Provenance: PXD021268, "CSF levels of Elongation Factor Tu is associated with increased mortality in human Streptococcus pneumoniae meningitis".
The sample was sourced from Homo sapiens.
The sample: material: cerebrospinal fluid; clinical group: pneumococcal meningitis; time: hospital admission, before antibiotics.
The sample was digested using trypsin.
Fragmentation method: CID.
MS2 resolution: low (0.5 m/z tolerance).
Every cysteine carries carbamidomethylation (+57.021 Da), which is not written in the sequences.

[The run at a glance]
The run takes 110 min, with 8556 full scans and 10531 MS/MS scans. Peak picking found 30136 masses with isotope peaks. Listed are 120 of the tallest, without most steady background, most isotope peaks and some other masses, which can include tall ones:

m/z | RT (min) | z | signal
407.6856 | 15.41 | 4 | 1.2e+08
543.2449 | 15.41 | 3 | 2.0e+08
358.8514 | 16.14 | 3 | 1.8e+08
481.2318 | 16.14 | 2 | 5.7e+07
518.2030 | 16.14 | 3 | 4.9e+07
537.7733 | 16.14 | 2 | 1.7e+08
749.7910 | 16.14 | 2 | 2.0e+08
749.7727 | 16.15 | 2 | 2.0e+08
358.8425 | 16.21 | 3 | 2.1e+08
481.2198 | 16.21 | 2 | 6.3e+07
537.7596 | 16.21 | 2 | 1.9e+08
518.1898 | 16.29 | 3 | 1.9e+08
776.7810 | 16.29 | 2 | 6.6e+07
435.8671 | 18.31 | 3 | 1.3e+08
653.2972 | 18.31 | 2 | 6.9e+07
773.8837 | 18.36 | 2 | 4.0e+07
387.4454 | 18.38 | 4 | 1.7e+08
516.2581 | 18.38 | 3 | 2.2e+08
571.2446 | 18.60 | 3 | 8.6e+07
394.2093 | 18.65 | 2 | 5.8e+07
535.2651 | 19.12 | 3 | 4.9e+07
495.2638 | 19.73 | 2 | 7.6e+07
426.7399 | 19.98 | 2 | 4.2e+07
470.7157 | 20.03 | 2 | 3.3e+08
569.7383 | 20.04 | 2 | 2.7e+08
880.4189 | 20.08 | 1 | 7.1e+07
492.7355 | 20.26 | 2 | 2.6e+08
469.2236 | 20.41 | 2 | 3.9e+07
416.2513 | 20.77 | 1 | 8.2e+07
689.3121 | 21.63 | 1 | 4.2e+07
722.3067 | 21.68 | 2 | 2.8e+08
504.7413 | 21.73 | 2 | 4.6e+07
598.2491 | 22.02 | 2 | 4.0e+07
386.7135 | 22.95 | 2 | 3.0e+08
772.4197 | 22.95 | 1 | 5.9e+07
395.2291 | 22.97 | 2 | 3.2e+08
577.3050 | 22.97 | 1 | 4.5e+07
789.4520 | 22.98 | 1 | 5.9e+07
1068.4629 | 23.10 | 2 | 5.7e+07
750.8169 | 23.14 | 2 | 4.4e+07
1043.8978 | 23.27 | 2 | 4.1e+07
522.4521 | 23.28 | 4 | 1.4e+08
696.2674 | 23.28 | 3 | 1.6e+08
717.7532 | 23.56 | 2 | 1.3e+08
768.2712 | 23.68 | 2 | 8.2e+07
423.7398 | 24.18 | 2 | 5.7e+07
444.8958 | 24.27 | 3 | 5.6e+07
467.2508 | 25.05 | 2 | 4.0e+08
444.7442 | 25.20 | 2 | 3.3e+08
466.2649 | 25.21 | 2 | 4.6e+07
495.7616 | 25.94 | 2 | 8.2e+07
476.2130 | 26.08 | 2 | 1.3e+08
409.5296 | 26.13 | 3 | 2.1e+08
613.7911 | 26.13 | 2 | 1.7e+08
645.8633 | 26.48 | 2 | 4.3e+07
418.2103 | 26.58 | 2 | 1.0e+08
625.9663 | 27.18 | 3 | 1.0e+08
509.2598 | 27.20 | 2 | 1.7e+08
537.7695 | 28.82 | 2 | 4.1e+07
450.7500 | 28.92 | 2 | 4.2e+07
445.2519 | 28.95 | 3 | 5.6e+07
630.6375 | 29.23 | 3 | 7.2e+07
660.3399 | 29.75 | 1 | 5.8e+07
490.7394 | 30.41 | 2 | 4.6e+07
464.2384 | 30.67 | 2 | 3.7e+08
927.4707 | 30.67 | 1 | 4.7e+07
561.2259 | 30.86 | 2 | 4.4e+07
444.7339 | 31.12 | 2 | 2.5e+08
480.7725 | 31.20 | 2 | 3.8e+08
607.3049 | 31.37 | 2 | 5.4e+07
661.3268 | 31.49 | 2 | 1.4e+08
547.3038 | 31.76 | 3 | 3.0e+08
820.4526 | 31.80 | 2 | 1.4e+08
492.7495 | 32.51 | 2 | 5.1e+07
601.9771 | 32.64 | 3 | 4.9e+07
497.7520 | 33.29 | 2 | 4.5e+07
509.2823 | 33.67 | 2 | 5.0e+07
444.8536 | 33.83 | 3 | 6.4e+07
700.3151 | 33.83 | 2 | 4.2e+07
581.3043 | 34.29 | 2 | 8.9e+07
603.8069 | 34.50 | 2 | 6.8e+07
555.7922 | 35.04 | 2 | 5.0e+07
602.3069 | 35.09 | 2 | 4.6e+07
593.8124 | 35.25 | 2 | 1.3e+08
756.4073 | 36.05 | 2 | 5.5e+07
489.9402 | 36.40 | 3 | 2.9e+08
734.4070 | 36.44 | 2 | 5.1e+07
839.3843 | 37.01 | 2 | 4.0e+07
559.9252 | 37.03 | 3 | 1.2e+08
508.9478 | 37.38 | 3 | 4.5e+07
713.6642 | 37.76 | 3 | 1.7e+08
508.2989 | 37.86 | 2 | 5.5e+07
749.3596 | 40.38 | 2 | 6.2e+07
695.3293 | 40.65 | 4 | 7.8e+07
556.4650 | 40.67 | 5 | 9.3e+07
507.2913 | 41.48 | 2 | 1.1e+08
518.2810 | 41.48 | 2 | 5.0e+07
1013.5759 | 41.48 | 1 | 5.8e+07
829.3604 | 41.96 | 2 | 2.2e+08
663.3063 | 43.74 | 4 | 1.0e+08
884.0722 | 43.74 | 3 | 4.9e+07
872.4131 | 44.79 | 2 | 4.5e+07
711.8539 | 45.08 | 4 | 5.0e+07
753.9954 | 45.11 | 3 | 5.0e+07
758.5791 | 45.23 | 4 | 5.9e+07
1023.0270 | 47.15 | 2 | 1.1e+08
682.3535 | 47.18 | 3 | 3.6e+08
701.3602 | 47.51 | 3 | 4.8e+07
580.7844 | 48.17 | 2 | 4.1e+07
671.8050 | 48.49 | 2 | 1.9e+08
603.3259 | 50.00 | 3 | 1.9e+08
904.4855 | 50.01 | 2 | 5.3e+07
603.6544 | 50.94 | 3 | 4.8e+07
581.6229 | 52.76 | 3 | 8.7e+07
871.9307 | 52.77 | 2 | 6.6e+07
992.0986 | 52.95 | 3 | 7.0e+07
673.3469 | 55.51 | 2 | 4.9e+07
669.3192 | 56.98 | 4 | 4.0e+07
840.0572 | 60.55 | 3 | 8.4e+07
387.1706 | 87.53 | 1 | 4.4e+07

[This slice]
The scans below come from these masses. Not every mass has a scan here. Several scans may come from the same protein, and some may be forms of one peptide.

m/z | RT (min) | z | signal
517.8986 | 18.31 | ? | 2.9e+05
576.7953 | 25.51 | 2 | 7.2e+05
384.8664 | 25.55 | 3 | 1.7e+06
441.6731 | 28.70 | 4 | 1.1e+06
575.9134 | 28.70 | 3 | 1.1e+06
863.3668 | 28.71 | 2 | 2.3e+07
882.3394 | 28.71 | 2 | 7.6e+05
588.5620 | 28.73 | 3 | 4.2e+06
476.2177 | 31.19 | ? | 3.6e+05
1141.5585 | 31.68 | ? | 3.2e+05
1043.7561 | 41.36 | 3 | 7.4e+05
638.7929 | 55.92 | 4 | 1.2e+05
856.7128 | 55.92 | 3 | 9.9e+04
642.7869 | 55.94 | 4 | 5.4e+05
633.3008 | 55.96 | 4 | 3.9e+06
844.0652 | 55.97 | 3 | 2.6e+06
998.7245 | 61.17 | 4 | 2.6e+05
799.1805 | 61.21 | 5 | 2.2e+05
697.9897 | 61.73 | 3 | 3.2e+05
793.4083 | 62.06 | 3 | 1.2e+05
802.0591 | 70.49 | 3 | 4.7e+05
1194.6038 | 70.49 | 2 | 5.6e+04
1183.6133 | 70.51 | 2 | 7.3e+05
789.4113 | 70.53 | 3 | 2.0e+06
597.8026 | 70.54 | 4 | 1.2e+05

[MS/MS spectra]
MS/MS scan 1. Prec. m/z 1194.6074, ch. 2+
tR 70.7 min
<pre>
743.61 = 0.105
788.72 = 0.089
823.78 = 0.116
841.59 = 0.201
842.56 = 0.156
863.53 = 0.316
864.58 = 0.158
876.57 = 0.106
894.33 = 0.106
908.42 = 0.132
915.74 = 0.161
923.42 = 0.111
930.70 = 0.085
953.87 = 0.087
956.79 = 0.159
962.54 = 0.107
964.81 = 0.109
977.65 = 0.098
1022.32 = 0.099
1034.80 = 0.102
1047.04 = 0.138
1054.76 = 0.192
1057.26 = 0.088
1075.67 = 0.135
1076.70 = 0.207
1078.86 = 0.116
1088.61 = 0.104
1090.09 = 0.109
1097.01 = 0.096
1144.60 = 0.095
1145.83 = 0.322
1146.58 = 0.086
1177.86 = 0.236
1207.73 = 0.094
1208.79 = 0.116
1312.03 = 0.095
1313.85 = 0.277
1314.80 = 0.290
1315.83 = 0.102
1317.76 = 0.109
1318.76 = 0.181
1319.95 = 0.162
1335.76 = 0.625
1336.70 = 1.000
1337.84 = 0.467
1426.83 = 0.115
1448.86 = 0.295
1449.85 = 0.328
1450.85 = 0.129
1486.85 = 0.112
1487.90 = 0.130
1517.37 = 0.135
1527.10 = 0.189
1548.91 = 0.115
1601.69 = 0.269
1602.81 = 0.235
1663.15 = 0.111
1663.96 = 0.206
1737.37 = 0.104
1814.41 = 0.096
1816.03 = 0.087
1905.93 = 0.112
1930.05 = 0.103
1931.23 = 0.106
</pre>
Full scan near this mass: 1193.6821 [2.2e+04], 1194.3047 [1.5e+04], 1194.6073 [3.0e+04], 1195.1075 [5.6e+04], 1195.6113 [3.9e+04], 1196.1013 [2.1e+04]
Peak assignments:
- 788.72: y7
- 1313.85: y12
- 1426.83: y13 +L
- 1663.15: y15 +D[+21.9819]V
- 863.53: b8
- 962.54: b9 +V
- 1075.67: b10 +L
- 864.58: b8+i
Assignment: VPTADLEDVLPLAEDITNILSK + a sodium ion in place of a proton (+21.982 Da) (site open) (low, 40%); alternatively anything else (low, 60%)
From: Vitamin D-binding protein (GC, P02774), if the peptide is right

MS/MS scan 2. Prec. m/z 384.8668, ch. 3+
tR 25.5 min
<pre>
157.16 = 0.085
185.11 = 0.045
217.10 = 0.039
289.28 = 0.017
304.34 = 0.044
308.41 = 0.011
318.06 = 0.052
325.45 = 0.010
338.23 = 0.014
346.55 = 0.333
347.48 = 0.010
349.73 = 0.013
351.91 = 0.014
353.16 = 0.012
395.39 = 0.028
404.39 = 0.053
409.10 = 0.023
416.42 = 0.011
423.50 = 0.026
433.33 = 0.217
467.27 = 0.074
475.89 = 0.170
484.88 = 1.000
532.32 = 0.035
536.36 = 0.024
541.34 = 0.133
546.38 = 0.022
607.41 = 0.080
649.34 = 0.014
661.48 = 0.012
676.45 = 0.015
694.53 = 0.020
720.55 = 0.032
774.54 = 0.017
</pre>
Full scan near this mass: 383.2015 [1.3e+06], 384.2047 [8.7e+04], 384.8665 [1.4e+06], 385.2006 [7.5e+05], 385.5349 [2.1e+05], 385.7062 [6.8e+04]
Peak assignments:
- 433.33: y4
- 546.38: y5 +L
- 661.48: y6 +D
- 774.54: y7 +L
- 484.88: y9^2 +GH
- 541.34: y10^2 +L
- 185.11: b2 +AL
- 607.41: b6
- 304.34: b6^2
- 720.55: b7 +L
- 404.39: b8^2 +S
- 475.89: y9-H2O^2
- 395.39: b8-H2O^2
- 157.16: a2 or y1-H2O
Assignment: ALGHLDLSGNR (high, 99%)
From: Leucine-rich alpha-2-glycoprotein (LRG1, P02750)

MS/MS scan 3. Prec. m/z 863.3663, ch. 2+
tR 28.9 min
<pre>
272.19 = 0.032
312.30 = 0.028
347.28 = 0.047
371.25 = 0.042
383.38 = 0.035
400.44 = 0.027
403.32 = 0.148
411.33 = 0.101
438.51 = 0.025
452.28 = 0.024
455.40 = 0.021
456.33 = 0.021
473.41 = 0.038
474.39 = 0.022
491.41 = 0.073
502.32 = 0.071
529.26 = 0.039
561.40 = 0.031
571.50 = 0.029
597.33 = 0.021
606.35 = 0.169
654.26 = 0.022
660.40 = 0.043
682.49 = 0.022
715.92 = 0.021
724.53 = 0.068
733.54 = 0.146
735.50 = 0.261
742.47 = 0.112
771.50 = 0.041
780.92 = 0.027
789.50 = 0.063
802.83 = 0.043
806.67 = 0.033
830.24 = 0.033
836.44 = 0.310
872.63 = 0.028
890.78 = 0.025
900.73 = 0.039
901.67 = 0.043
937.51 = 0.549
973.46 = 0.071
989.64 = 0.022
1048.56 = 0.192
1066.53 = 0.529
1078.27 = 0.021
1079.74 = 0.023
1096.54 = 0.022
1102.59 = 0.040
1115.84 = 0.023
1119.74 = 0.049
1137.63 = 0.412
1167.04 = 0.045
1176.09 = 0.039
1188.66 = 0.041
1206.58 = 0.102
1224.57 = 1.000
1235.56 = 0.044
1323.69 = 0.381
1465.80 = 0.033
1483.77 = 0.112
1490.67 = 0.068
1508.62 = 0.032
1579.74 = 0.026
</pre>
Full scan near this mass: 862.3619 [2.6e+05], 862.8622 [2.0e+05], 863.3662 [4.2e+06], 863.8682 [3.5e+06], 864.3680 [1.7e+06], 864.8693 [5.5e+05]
Peak assignments:
- 491.41: y4
- 606.35: y5 +D
- 735.50: y6 +E
- 836.44: y7 +T
- 937.51: y8 +T
- 1066.53: y9 +E
- 1137.63: y10 +A
- 1224.57: y11 +S
- 1323.69: y12 +V
- 1483.77: y13 +C
- 742.47: y13^2
- 403.32: b3 +IEC
- 502.32: b4 +V
- 660.40: b6 +SA
- 789.50: b7 +E
- 1235.56: b11
- 1508.62: b13 +CI
- 1579.74: b14 +A
- 473.41: y4-H2O
- 1048.56: y9-H2O
- 1206.58: y11-H2O
- 1465.80: y13-H2O
- 733.54: y13-H2O^2
- 771.50: b7-H2O
- 973.46: b9-H2O
- 1102.59: b10-H2O
- 1490.67: b13-H2O
- 561.40: a5
Assignment: IECVSAETTEDCIAK (high, 99%)
From: Serotransferrin (TF, P02787)

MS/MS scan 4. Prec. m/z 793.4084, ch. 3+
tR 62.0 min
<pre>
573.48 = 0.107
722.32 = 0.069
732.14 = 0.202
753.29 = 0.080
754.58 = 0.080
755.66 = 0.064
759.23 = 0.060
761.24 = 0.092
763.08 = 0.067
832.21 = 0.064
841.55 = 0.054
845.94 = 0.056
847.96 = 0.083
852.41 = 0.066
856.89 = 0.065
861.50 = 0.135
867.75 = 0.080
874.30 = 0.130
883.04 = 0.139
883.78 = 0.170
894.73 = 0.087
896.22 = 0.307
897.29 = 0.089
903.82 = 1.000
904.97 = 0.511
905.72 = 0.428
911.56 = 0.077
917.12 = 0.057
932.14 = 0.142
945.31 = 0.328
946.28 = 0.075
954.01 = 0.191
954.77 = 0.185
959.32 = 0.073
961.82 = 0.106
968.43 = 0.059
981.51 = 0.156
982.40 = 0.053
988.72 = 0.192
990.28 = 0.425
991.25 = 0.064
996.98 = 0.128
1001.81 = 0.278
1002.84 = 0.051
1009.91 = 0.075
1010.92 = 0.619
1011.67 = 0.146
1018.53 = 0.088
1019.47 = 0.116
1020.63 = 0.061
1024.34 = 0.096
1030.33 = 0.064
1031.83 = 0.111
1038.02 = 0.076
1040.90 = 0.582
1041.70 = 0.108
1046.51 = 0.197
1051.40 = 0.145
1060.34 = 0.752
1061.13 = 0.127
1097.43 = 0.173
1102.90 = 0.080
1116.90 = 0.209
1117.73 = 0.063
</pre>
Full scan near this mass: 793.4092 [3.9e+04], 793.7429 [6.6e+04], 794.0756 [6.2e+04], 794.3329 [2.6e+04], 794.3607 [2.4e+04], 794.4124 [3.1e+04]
Peak assignments:
- 573.48: y5
- 961.82: y18^2
- 990.28: y19^2 +G
- 1040.90: y20^2 +T
- 1097.43: y21^2 +L
- 903.82: b18^2
- 954.01: b19^2 +T
- 1010.92: b20^2 +L
- 1060.34: b21^2 +V
- 1116.90: b22^2 +L
Assignment: NALTGLPPGLFQASATLDTLVLK and a calcium ion in place of two protons (+37.947 Da), position not fixed by the fragments (low, 40%); alternatively anything else (low, 60%)
From: Leucine-rich alpha-2-glycoprotein (LRG1, P02750), if the peptide is right

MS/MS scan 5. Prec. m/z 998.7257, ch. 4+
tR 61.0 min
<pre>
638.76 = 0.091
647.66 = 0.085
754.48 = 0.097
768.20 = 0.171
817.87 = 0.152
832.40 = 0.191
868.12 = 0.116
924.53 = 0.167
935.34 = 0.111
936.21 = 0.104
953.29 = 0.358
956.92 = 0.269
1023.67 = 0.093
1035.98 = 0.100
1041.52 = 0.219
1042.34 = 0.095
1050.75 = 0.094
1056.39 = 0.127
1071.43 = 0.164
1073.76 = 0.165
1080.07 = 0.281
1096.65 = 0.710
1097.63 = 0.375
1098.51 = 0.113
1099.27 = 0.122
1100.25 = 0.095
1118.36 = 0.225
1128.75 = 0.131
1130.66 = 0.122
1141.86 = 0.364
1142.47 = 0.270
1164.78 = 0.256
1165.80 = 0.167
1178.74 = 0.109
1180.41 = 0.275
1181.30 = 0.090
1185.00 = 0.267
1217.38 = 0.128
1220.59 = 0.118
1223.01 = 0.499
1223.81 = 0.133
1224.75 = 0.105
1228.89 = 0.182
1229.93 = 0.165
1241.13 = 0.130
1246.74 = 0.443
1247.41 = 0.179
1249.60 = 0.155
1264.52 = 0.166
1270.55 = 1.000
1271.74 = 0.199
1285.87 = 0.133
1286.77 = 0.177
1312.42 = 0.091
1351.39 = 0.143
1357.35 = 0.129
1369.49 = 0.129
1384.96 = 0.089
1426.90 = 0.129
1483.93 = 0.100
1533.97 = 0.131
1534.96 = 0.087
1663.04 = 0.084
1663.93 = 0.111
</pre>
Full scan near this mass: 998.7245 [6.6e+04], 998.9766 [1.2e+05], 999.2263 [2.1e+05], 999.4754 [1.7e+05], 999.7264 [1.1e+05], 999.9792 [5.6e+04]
Peak assignments:
- 1096.65: y10
- 1663.04: y15
- 1041.52: y19^2
- 1180.41: y21^2 +YD
- 1426.90: y26^2
- 1533.97: y28^2 +TL
- 1141.86: y32^3
- 1223.01: y34^3 +NE
- 1246.74: y35^3 +A
- 1384.96: b27^2
- 1097.63: y10+i
Assignment: AIAANEADAVTLDAGLVYDAYLAPNNLKPVVAEFYGSK + a potassium ion in place of a proton (+37.956 Da) (site open) (low, 40%); alternatively anything else (low, 60%)
From: Serotransferrin (TF, P02787), if the peptide is right

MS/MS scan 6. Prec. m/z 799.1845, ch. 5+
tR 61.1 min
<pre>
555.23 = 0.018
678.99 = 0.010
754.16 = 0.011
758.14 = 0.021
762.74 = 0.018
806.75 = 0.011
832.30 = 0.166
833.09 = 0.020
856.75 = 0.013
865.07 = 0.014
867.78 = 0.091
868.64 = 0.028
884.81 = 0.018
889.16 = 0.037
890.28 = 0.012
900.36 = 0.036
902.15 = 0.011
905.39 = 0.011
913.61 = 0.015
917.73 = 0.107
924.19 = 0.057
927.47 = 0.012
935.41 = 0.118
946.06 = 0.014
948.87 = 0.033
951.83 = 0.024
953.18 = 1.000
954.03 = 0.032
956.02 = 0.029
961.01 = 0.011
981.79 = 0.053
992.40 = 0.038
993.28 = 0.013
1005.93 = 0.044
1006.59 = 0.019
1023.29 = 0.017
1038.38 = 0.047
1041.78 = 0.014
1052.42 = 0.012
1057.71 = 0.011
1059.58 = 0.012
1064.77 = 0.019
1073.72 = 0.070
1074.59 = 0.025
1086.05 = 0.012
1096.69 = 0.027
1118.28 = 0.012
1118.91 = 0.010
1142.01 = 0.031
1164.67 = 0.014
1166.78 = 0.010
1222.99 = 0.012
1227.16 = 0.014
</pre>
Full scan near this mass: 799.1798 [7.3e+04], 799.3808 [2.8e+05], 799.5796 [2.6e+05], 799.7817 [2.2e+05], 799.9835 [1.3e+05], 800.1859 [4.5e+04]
Peak assignments: -
Assignment: not identified

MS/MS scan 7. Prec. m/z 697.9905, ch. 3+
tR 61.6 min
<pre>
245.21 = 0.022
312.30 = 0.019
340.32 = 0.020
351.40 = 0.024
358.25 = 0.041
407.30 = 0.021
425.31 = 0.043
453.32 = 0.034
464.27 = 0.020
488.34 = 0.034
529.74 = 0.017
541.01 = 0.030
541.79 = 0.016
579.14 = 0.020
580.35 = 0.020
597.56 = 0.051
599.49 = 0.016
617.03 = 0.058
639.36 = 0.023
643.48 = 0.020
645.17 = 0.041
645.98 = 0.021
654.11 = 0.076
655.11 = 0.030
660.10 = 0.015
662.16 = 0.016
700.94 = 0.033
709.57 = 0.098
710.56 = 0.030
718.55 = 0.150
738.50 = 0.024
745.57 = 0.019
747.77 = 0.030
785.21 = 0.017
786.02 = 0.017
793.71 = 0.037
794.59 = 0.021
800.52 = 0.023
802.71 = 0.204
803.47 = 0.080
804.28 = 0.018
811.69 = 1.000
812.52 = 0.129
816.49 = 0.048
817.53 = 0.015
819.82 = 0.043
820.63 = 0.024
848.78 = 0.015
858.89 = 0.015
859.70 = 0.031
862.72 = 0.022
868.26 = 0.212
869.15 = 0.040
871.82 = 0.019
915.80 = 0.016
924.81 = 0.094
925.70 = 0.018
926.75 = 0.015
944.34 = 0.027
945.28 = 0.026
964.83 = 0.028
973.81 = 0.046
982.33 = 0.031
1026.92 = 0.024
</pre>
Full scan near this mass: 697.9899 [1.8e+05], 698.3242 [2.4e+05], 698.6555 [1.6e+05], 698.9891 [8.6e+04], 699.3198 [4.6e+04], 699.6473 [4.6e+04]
Peak assignments: -
Assignment: not identified

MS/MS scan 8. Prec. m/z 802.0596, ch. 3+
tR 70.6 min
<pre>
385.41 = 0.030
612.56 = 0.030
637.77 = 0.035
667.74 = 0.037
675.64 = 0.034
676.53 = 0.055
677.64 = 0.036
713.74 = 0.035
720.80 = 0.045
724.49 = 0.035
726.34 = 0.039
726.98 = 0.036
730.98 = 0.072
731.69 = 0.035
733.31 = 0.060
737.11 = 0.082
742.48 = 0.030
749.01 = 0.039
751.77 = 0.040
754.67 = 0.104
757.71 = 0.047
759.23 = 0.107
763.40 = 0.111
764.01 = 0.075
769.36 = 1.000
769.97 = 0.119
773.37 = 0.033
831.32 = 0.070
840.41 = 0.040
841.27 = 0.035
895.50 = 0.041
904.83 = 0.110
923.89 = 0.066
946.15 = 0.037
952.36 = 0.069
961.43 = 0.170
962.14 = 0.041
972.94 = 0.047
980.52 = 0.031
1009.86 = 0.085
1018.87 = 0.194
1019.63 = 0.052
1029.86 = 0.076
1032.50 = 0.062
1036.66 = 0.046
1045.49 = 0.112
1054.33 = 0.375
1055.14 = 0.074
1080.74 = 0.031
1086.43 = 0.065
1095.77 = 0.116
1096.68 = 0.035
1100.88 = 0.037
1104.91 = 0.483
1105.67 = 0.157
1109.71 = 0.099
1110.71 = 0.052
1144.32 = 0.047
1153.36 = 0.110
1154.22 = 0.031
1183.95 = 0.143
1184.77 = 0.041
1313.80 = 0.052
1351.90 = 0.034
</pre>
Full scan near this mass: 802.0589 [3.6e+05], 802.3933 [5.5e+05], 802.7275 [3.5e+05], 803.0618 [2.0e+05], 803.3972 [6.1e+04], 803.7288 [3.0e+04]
Peak assignments: -
Assignment: not identified

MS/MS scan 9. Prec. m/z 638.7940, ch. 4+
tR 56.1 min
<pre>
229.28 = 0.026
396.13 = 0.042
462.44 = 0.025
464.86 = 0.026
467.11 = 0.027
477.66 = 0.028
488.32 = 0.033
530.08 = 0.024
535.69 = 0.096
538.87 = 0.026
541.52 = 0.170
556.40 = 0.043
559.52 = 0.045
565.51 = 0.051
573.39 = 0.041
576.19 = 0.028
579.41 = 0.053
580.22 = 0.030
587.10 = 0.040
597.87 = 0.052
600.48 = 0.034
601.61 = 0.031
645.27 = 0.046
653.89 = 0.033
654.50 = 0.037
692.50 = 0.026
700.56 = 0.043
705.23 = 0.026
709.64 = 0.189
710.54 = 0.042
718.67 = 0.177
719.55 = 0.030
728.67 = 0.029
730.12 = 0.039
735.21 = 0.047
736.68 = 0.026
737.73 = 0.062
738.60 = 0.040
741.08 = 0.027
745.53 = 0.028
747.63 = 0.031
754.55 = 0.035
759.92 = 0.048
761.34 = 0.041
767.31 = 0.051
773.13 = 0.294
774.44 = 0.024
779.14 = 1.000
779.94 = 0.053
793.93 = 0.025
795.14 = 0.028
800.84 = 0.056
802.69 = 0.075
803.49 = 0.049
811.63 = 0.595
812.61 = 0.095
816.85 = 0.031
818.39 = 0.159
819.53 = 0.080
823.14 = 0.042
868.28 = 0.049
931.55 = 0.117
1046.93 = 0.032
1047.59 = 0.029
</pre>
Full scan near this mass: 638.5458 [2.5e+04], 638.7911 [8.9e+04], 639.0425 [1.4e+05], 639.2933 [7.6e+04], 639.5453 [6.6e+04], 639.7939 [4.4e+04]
Peak assignments:
- 488.32: y4
- 767.31: y6 +QE[+21.9819]
- 653.89: y11^2
- 718.67: y12^2 +E
- 811.63: y13^2 +W
- 541.52: y13^3
- 779.14: y20^3
- 705.23: b7
- 818.39: b8 +L
- 931.55: b9 +I
- 793.93: b14^2
- 709.64: y12-H2O^2
- 535.69: y13-H2O^3 or y13-NH3^3
- 773.13: y20-H2O^3 or y20-NH3^3
- 819.53: b8+i
Assignment: SMGGKEDLIWELLNQAQEHFGK and a sodium ion in place of a proton (+21.982 Da), position not fixed by the fragments (fairly high, 90%)
From: Serotransferrin (TF, P02787)

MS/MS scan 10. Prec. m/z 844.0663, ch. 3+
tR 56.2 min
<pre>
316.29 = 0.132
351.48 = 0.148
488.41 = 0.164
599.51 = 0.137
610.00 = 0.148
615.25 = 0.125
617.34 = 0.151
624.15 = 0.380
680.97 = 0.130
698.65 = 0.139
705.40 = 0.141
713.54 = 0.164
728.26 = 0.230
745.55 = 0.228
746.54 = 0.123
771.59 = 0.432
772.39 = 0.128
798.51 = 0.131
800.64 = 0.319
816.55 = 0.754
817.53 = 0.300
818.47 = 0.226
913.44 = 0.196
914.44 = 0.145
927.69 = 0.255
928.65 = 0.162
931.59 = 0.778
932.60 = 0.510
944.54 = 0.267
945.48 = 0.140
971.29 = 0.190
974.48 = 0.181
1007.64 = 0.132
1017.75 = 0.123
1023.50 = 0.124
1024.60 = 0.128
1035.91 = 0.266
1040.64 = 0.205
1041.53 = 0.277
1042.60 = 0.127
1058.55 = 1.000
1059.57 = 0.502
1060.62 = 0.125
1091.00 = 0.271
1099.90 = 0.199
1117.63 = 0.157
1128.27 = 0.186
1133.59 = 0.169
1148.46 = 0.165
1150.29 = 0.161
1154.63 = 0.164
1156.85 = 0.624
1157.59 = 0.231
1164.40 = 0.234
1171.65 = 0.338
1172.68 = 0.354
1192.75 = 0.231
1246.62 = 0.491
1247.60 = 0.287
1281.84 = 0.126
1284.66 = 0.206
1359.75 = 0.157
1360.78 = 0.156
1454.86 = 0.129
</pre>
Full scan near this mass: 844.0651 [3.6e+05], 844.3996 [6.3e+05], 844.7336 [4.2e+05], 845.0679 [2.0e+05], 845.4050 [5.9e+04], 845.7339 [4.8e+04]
Compared with scan 9, this peptide measures about 21.97 Da lighter. Shared peaks include that scan's b7, b9 and y4. Moved by the same mass, divided by the ion's charge: that scan's y6 to 745.55, y13^2 to 800.64, y20^3 to 771.59.
Peak assignments:
- 488.41: y4
- 617.34: y5 +E
- 745.55: y6 +Q
- 816.55: y7 +A
- 944.54: y8 +Q
- 1058.55: y9 +N
- 1171.65: y10 +L
- 1284.66: y11 +L
- 800.64: y13^2 +WE
- 971.29: y16^2 +DLI
- 1035.91: y17^2 +E
- 1099.90: y18^2 +K
- 1128.27: y19^2 +G
- 1156.85: y20^2 +G
- 771.59: y20^3
- 705.40: b7
- 931.59: b9 +LI
- 1117.63: b10 +W
- 1246.62: b11 +E
- 624.15: b11^2
- 1359.75: b12 +L
- 1164.40: b20^2
- 1192.75: b21^2 +G
- 798.51: y7-H2O
- 1041.53: y9-NH3
- 1154.63: y10-NH3
- 1454.86: b13-H2O
- 913.44: y15^2 or b9-H2O
- 746.54: y6+i
- 817.53: y7+i
- 932.60: b9+i
- 945.48: y8+i
- 1042.60: y9-NH3+i
- 1059.57: y9+i
- 1247.60: b11+i
- 1360.78: b12+i
Assignment: SMGGKEDLIWELLNQAQEHFGK (high, 99%)
From: Serotransferrin (TF, P02787)

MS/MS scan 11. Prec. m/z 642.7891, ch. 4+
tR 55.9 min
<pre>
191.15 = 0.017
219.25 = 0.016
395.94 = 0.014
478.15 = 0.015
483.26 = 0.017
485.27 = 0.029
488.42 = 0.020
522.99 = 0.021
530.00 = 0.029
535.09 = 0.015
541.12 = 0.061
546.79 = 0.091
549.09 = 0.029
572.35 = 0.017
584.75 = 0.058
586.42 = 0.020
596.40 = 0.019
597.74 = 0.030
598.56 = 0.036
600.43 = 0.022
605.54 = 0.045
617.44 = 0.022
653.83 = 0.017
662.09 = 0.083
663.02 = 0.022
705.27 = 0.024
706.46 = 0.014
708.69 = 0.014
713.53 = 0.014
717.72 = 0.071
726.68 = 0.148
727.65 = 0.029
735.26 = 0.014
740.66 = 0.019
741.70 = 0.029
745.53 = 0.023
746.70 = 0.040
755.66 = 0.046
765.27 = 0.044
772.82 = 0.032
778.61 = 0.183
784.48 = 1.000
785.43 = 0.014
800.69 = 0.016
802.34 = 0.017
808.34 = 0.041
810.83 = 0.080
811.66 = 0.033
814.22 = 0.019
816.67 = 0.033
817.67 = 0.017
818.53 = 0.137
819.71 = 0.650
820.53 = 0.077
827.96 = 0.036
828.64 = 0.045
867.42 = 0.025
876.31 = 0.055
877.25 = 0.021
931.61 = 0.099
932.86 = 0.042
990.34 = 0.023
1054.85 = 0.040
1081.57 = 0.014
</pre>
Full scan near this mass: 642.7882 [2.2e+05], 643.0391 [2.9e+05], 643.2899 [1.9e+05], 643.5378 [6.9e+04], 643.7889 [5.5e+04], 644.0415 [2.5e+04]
Compared with scan 10, the neutral mass is about 37.95 Da heavier. Recurring here: scan 10's b7, b9, y5, y6 and y7. Moved by the same mass, divided by the ion's charge: scan 10's y13^2 to 819.71, y16^2 to 990.34, y17^2 to 1054.85, y20^3 to 784.48.
Peak assignments:
- 617.44: y5
- 745.53: y6 +Q
- 816.67: y7 +A
- 530.00: y9^2 +NQ
- 726.68: y12^2 +E[+37.9559]LL
- 819.71: y13^2 +W
- 546.79: y13^3
- 876.31: y14^2 +I
- 932.86: y15^2 +L
- 990.34: y16^2 +D
- 1054.85: y17^2 +E
- 784.48: y20^3 +GGK
- 705.27: b7
- 818.53: b8 +L
- 931.61: b9 +I
- 600.43: y5-NH3
- 706.46: b7+i
- 817.67: y7+i
Assignment: SMGGKEDLIWELLNQAQEHFGK, carrying a potassium ion in place of a proton (+37.956 Da) at an undetermined site (fairly high, 90%)
From: Serotransferrin (TF, P02787)

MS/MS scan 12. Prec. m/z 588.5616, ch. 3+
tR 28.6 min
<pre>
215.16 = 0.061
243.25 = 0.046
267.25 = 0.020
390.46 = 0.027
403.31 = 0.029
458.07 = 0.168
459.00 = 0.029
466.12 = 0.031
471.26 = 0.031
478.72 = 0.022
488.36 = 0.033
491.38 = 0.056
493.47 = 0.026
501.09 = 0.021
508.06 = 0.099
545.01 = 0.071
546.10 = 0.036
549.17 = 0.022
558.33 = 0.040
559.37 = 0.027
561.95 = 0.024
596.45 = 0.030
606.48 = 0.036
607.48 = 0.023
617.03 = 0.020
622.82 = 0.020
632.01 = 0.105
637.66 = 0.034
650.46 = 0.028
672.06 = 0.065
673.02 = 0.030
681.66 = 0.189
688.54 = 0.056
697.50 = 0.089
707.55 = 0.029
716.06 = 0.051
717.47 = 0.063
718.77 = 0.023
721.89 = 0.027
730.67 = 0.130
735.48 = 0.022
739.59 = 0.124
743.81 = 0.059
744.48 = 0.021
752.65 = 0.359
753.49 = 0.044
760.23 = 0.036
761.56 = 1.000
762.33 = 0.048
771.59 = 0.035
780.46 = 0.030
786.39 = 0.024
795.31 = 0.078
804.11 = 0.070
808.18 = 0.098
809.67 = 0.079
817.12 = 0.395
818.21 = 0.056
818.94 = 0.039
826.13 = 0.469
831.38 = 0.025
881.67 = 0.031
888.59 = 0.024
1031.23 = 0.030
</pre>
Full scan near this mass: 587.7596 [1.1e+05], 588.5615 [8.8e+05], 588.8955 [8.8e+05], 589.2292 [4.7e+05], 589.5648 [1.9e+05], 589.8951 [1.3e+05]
Relative to scan 3, this peptide measures about 37.94 Da heavier. The peaks in common include scan 3's b3 and y4. Moved by the same mass, divided by the ion's charge: that scan's y13^2 to 761.56.
Peak assignments:
- 491.38: y4
- 632.01: y11^2
- 681.66: y12^2 +V
- 761.56: y13^2 +C
- 826.13: y14^2 +E
- 243.25: b2 +IE
- 403.31: b3 +C
- 215.16: a2
- 752.65: y13-H2O^2 or y13-NH3^2
Assignment: IECVSAETTEDCIAK with a calcium ion in place of two protons (+37.947 Da) (unlocalised) (fairly high, 90%)
From: Serotransferrin (TF, P02787)

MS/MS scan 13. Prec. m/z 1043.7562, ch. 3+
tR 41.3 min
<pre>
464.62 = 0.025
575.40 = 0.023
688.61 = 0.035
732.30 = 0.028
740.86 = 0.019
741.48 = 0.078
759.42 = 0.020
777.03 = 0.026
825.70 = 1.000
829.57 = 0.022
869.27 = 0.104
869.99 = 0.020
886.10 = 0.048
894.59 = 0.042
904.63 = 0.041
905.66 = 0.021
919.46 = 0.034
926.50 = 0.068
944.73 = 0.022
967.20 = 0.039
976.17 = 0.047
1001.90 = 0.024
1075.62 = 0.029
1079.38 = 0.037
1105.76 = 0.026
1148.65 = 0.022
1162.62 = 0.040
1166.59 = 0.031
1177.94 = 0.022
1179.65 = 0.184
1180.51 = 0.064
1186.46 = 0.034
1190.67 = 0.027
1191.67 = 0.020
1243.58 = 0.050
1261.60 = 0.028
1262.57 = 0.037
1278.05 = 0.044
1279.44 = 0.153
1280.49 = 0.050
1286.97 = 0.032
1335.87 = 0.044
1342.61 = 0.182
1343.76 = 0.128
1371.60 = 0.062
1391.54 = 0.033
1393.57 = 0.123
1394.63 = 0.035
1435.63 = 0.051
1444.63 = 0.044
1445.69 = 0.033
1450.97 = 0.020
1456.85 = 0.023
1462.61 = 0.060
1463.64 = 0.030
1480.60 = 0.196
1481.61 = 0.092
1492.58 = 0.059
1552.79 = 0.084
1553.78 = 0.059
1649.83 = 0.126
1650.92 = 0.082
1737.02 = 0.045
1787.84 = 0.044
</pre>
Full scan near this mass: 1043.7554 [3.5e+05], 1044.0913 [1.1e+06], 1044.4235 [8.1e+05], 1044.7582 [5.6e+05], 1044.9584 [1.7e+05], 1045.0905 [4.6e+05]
Peak assignments:
- 575.40: y5
- 904.63: y8 +SEI
- 1179.65: y10 +CD
- 1342.61: y11 +Y
- 1552.79: y13 +PL
- 777.03: y13^2
- 1649.83: y14 +P
- 825.70: y14^2
- 869.27: y15^2 +S
- 759.42: b7
- 919.46: b8 +C
- 1079.38: b9 +C
- 1166.59: b10 +S
- 1279.44: b11 +I
- 1393.57: b12 +N
- 1480.60: b13 +S
- 1787.84: b16 +PPL
- 894.59: b16^2
- 976.17: b17^2 +Y
- 1435.63: b25^2
- 1162.62: y10-NH3
- 1261.60: b11-H2O
- 1262.57: b11-NH3
- 1462.61: b13-H2O
- 905.66: y8+i
- 1180.51: y10+i
- 1280.49: b11+i
- 1343.76: y11+i
- 1394.63: b12+i
- 1463.64: b13-H2O+i
- 1481.61: b13+i
- 1553.78: y13+i
- 1650.92: y14+i
Assignment: HSDFASNCCSINSPPLYCDSEIDAELK (high, 99%)
From: Vitamin D-binding protein (GC, P02774)

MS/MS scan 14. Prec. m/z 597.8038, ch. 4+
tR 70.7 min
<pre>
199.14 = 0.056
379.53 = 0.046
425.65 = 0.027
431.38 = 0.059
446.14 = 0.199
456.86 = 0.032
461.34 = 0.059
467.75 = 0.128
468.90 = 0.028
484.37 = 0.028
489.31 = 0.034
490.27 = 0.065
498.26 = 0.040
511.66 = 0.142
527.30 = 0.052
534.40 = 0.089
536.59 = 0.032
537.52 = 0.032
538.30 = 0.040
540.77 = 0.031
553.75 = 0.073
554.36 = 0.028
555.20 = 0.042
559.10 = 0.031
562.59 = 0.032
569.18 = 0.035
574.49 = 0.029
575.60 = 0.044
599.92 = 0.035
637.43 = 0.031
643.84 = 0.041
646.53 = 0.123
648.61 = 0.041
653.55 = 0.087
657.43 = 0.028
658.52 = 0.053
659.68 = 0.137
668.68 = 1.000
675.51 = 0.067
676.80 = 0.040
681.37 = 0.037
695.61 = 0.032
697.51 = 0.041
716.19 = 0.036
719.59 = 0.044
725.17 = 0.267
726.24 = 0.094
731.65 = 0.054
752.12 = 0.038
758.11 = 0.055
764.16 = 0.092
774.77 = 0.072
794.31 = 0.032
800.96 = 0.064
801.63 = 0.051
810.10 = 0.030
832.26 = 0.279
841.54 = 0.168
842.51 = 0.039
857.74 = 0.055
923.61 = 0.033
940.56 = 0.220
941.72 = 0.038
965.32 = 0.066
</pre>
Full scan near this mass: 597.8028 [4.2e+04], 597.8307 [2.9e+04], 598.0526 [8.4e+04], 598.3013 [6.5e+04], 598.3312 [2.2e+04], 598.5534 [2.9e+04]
Peak assignments:
- 574.49: y5
- 675.51: y6 +T
- 668.68: y12^2
- 725.17: y13^2 +L
- 832.26: y15^2 +DV
- 484.37: b5
- 841.54: b8 +LED
- 940.56: b9 +V
- 657.43: y6-H2O
- 842.51: b8+i
- 941.72: b9+i
Assignment: VPTADLEDVLPLAEDITNILSK, carrying a sodium ion in place of a proton (+21.982 Da) at an undetermined site (low, 40%); alternatively anything else (low, 60%)
From: Vitamin D-binding protein (GC, P02774), if the peptide is right

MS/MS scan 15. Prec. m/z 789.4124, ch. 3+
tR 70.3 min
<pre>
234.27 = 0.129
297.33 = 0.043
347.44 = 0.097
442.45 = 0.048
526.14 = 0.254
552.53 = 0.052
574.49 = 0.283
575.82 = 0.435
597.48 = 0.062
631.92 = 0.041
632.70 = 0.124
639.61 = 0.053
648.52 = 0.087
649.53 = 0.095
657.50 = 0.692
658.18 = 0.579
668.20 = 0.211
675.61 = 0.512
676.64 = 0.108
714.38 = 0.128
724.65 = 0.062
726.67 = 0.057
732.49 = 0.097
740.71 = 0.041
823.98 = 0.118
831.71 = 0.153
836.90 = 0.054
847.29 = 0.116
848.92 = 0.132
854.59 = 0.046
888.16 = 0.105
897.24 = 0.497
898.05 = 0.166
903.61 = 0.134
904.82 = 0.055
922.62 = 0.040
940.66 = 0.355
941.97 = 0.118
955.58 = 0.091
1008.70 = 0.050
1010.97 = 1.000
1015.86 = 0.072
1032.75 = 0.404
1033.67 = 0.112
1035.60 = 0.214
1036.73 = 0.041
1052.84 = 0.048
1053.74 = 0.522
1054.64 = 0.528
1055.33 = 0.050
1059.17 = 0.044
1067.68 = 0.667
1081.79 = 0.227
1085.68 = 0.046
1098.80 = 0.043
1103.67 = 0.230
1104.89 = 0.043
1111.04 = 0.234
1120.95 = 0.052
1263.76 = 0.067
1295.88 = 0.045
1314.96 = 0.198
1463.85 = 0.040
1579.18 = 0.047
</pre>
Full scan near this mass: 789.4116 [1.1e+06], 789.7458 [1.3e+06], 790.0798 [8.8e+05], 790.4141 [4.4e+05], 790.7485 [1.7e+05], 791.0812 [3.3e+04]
Peak assignments:
- 234.27: y2 +SK
- 347.44: y3 +L
- 574.49: y5 +NI
- 675.61: y6 +T
- 903.61: y8 +DI
- 1032.75: y9 +E
- 1103.67: y10 +A
- 552.53: y10^2
- 657.50: y12^2 +PL
- 714.38: y13^2 +L
- 941.97: y17^2
- 597.48: b6
- 726.67: b7 +E
- 940.66: b9 +DV
- 1053.74: b10 +L
- 575.82: b11^2 +P
- 1263.76: b12 +L
- 632.70: b12^2
- 668.20: b13^2 +A
- 1463.85: b14 +E
- 732.49: b14^2
- 1579.18: b15 +D
- 897.24: b17^2 +IT
- 1010.97: b19^2 +NI
- 1111.04: b21^2 +LS
- 442.45: y4-H2O
- 1295.88: y12-H2O
- 648.52: y12-H2O^2
- 922.62: b9-H2O
- 888.16: b17-H2O^2
- 676.64: y6+i
- 1033.67: y9+i
Assignment: VPTADLEDVLPLAEDITNILSK (high, 99%)
From: Vitamin D-binding protein (GC, P02774)

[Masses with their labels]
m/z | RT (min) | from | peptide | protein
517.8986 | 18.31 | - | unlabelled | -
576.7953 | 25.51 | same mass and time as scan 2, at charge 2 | ALGHLDLSGNR | LRG1
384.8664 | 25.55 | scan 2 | ALGHLDLSGNR | LRG1
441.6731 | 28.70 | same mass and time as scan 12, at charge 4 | IECVSAETTEDCIAK with a calcium ion in place of two protons (+37.947 Da) (unlocalised) | TF
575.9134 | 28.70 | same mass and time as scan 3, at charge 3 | IECVSAETTEDCIAK | TF
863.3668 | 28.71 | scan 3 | IECVSAETTEDCIAK | TF
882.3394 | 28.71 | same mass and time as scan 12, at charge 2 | IECVSAETTEDCIAK with a calcium ion in place of two protons (+37.947 Da) (unlocalised) | TF
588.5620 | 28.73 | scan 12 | IECVSAETTEDCIAK with a calcium ion in place of two protons (+37.947 Da) (unlocalised) | TF
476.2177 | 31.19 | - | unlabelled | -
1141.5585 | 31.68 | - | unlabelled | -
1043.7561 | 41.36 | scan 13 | HSDFASNCCSINSPPLYCDSEIDAELK | GC
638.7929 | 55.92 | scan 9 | SMGGKEDLIWELLNQAQEHFGK with a sodium ion in place of a proton (+21.982 Da); the site is not settled | TF
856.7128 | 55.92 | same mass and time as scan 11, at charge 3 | SMGGKEDLIWELLNQAQEHFGK plus a potassium ion in place of a proton (+37.956 Da), site not determined | TF
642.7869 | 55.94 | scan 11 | SMGGKEDLIWELLNQAQEHFGK + a potassium ion in place of a proton (+37.956 Da) (site open) | TF
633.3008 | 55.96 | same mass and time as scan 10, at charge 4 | SMGGKEDLIWELLNQAQEHFGK | TF
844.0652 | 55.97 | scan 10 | SMGGKEDLIWELLNQAQEHFGK | TF
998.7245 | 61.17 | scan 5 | AIAANEADAVTLDAGLVYDAYLAPNNLKPVVAEFYGSK with a potassium ion in place of a proton (+37.956 Da); the site is not settled (only a guess) | TF, if the peptide is right
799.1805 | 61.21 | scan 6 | unlabelled | -
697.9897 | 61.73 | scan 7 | unlabelled | -
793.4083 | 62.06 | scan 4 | NALTGLPPGLFQASATLDTLVLK with a calcium ion in place of two protons (+37.947 Da); the site is not settled (only a guess) | LRG1, if the peptide is right
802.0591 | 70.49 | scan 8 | unlabelled | -
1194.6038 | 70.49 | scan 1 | VPTADLEDVLPLAEDITNILSK with a sodium ion in place of a proton (+21.982 Da); the site is not settled (only a guess) | GC, if the peptide is right
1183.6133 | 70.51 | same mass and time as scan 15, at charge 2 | VPTADLEDVLPLAEDITNILSK | GC
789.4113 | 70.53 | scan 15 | VPTADLEDVLPLAEDITNILSK | GC
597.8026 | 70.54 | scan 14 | VPTADLEDVLPLAEDITNILSK with a sodium ion in place of a proton (+21.982 Da) (unlocalised) (only a guess) | GC, if the peptide is right

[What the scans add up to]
- Scans 3, 9, 10, 11 and 12: 2 peptides of Serotransferrin (TF, P02787). These scans cover residues 274-295 and 385-399 of its 698 residues. Scan 5 may belong here too.
- Scans 13 and 15: 2 peptides of Vitamin D-binding protein (GC, P02774). These scans cover residues 243-264 and 445-471 of its 474 residues. Scans 1 and 14 may belong here too.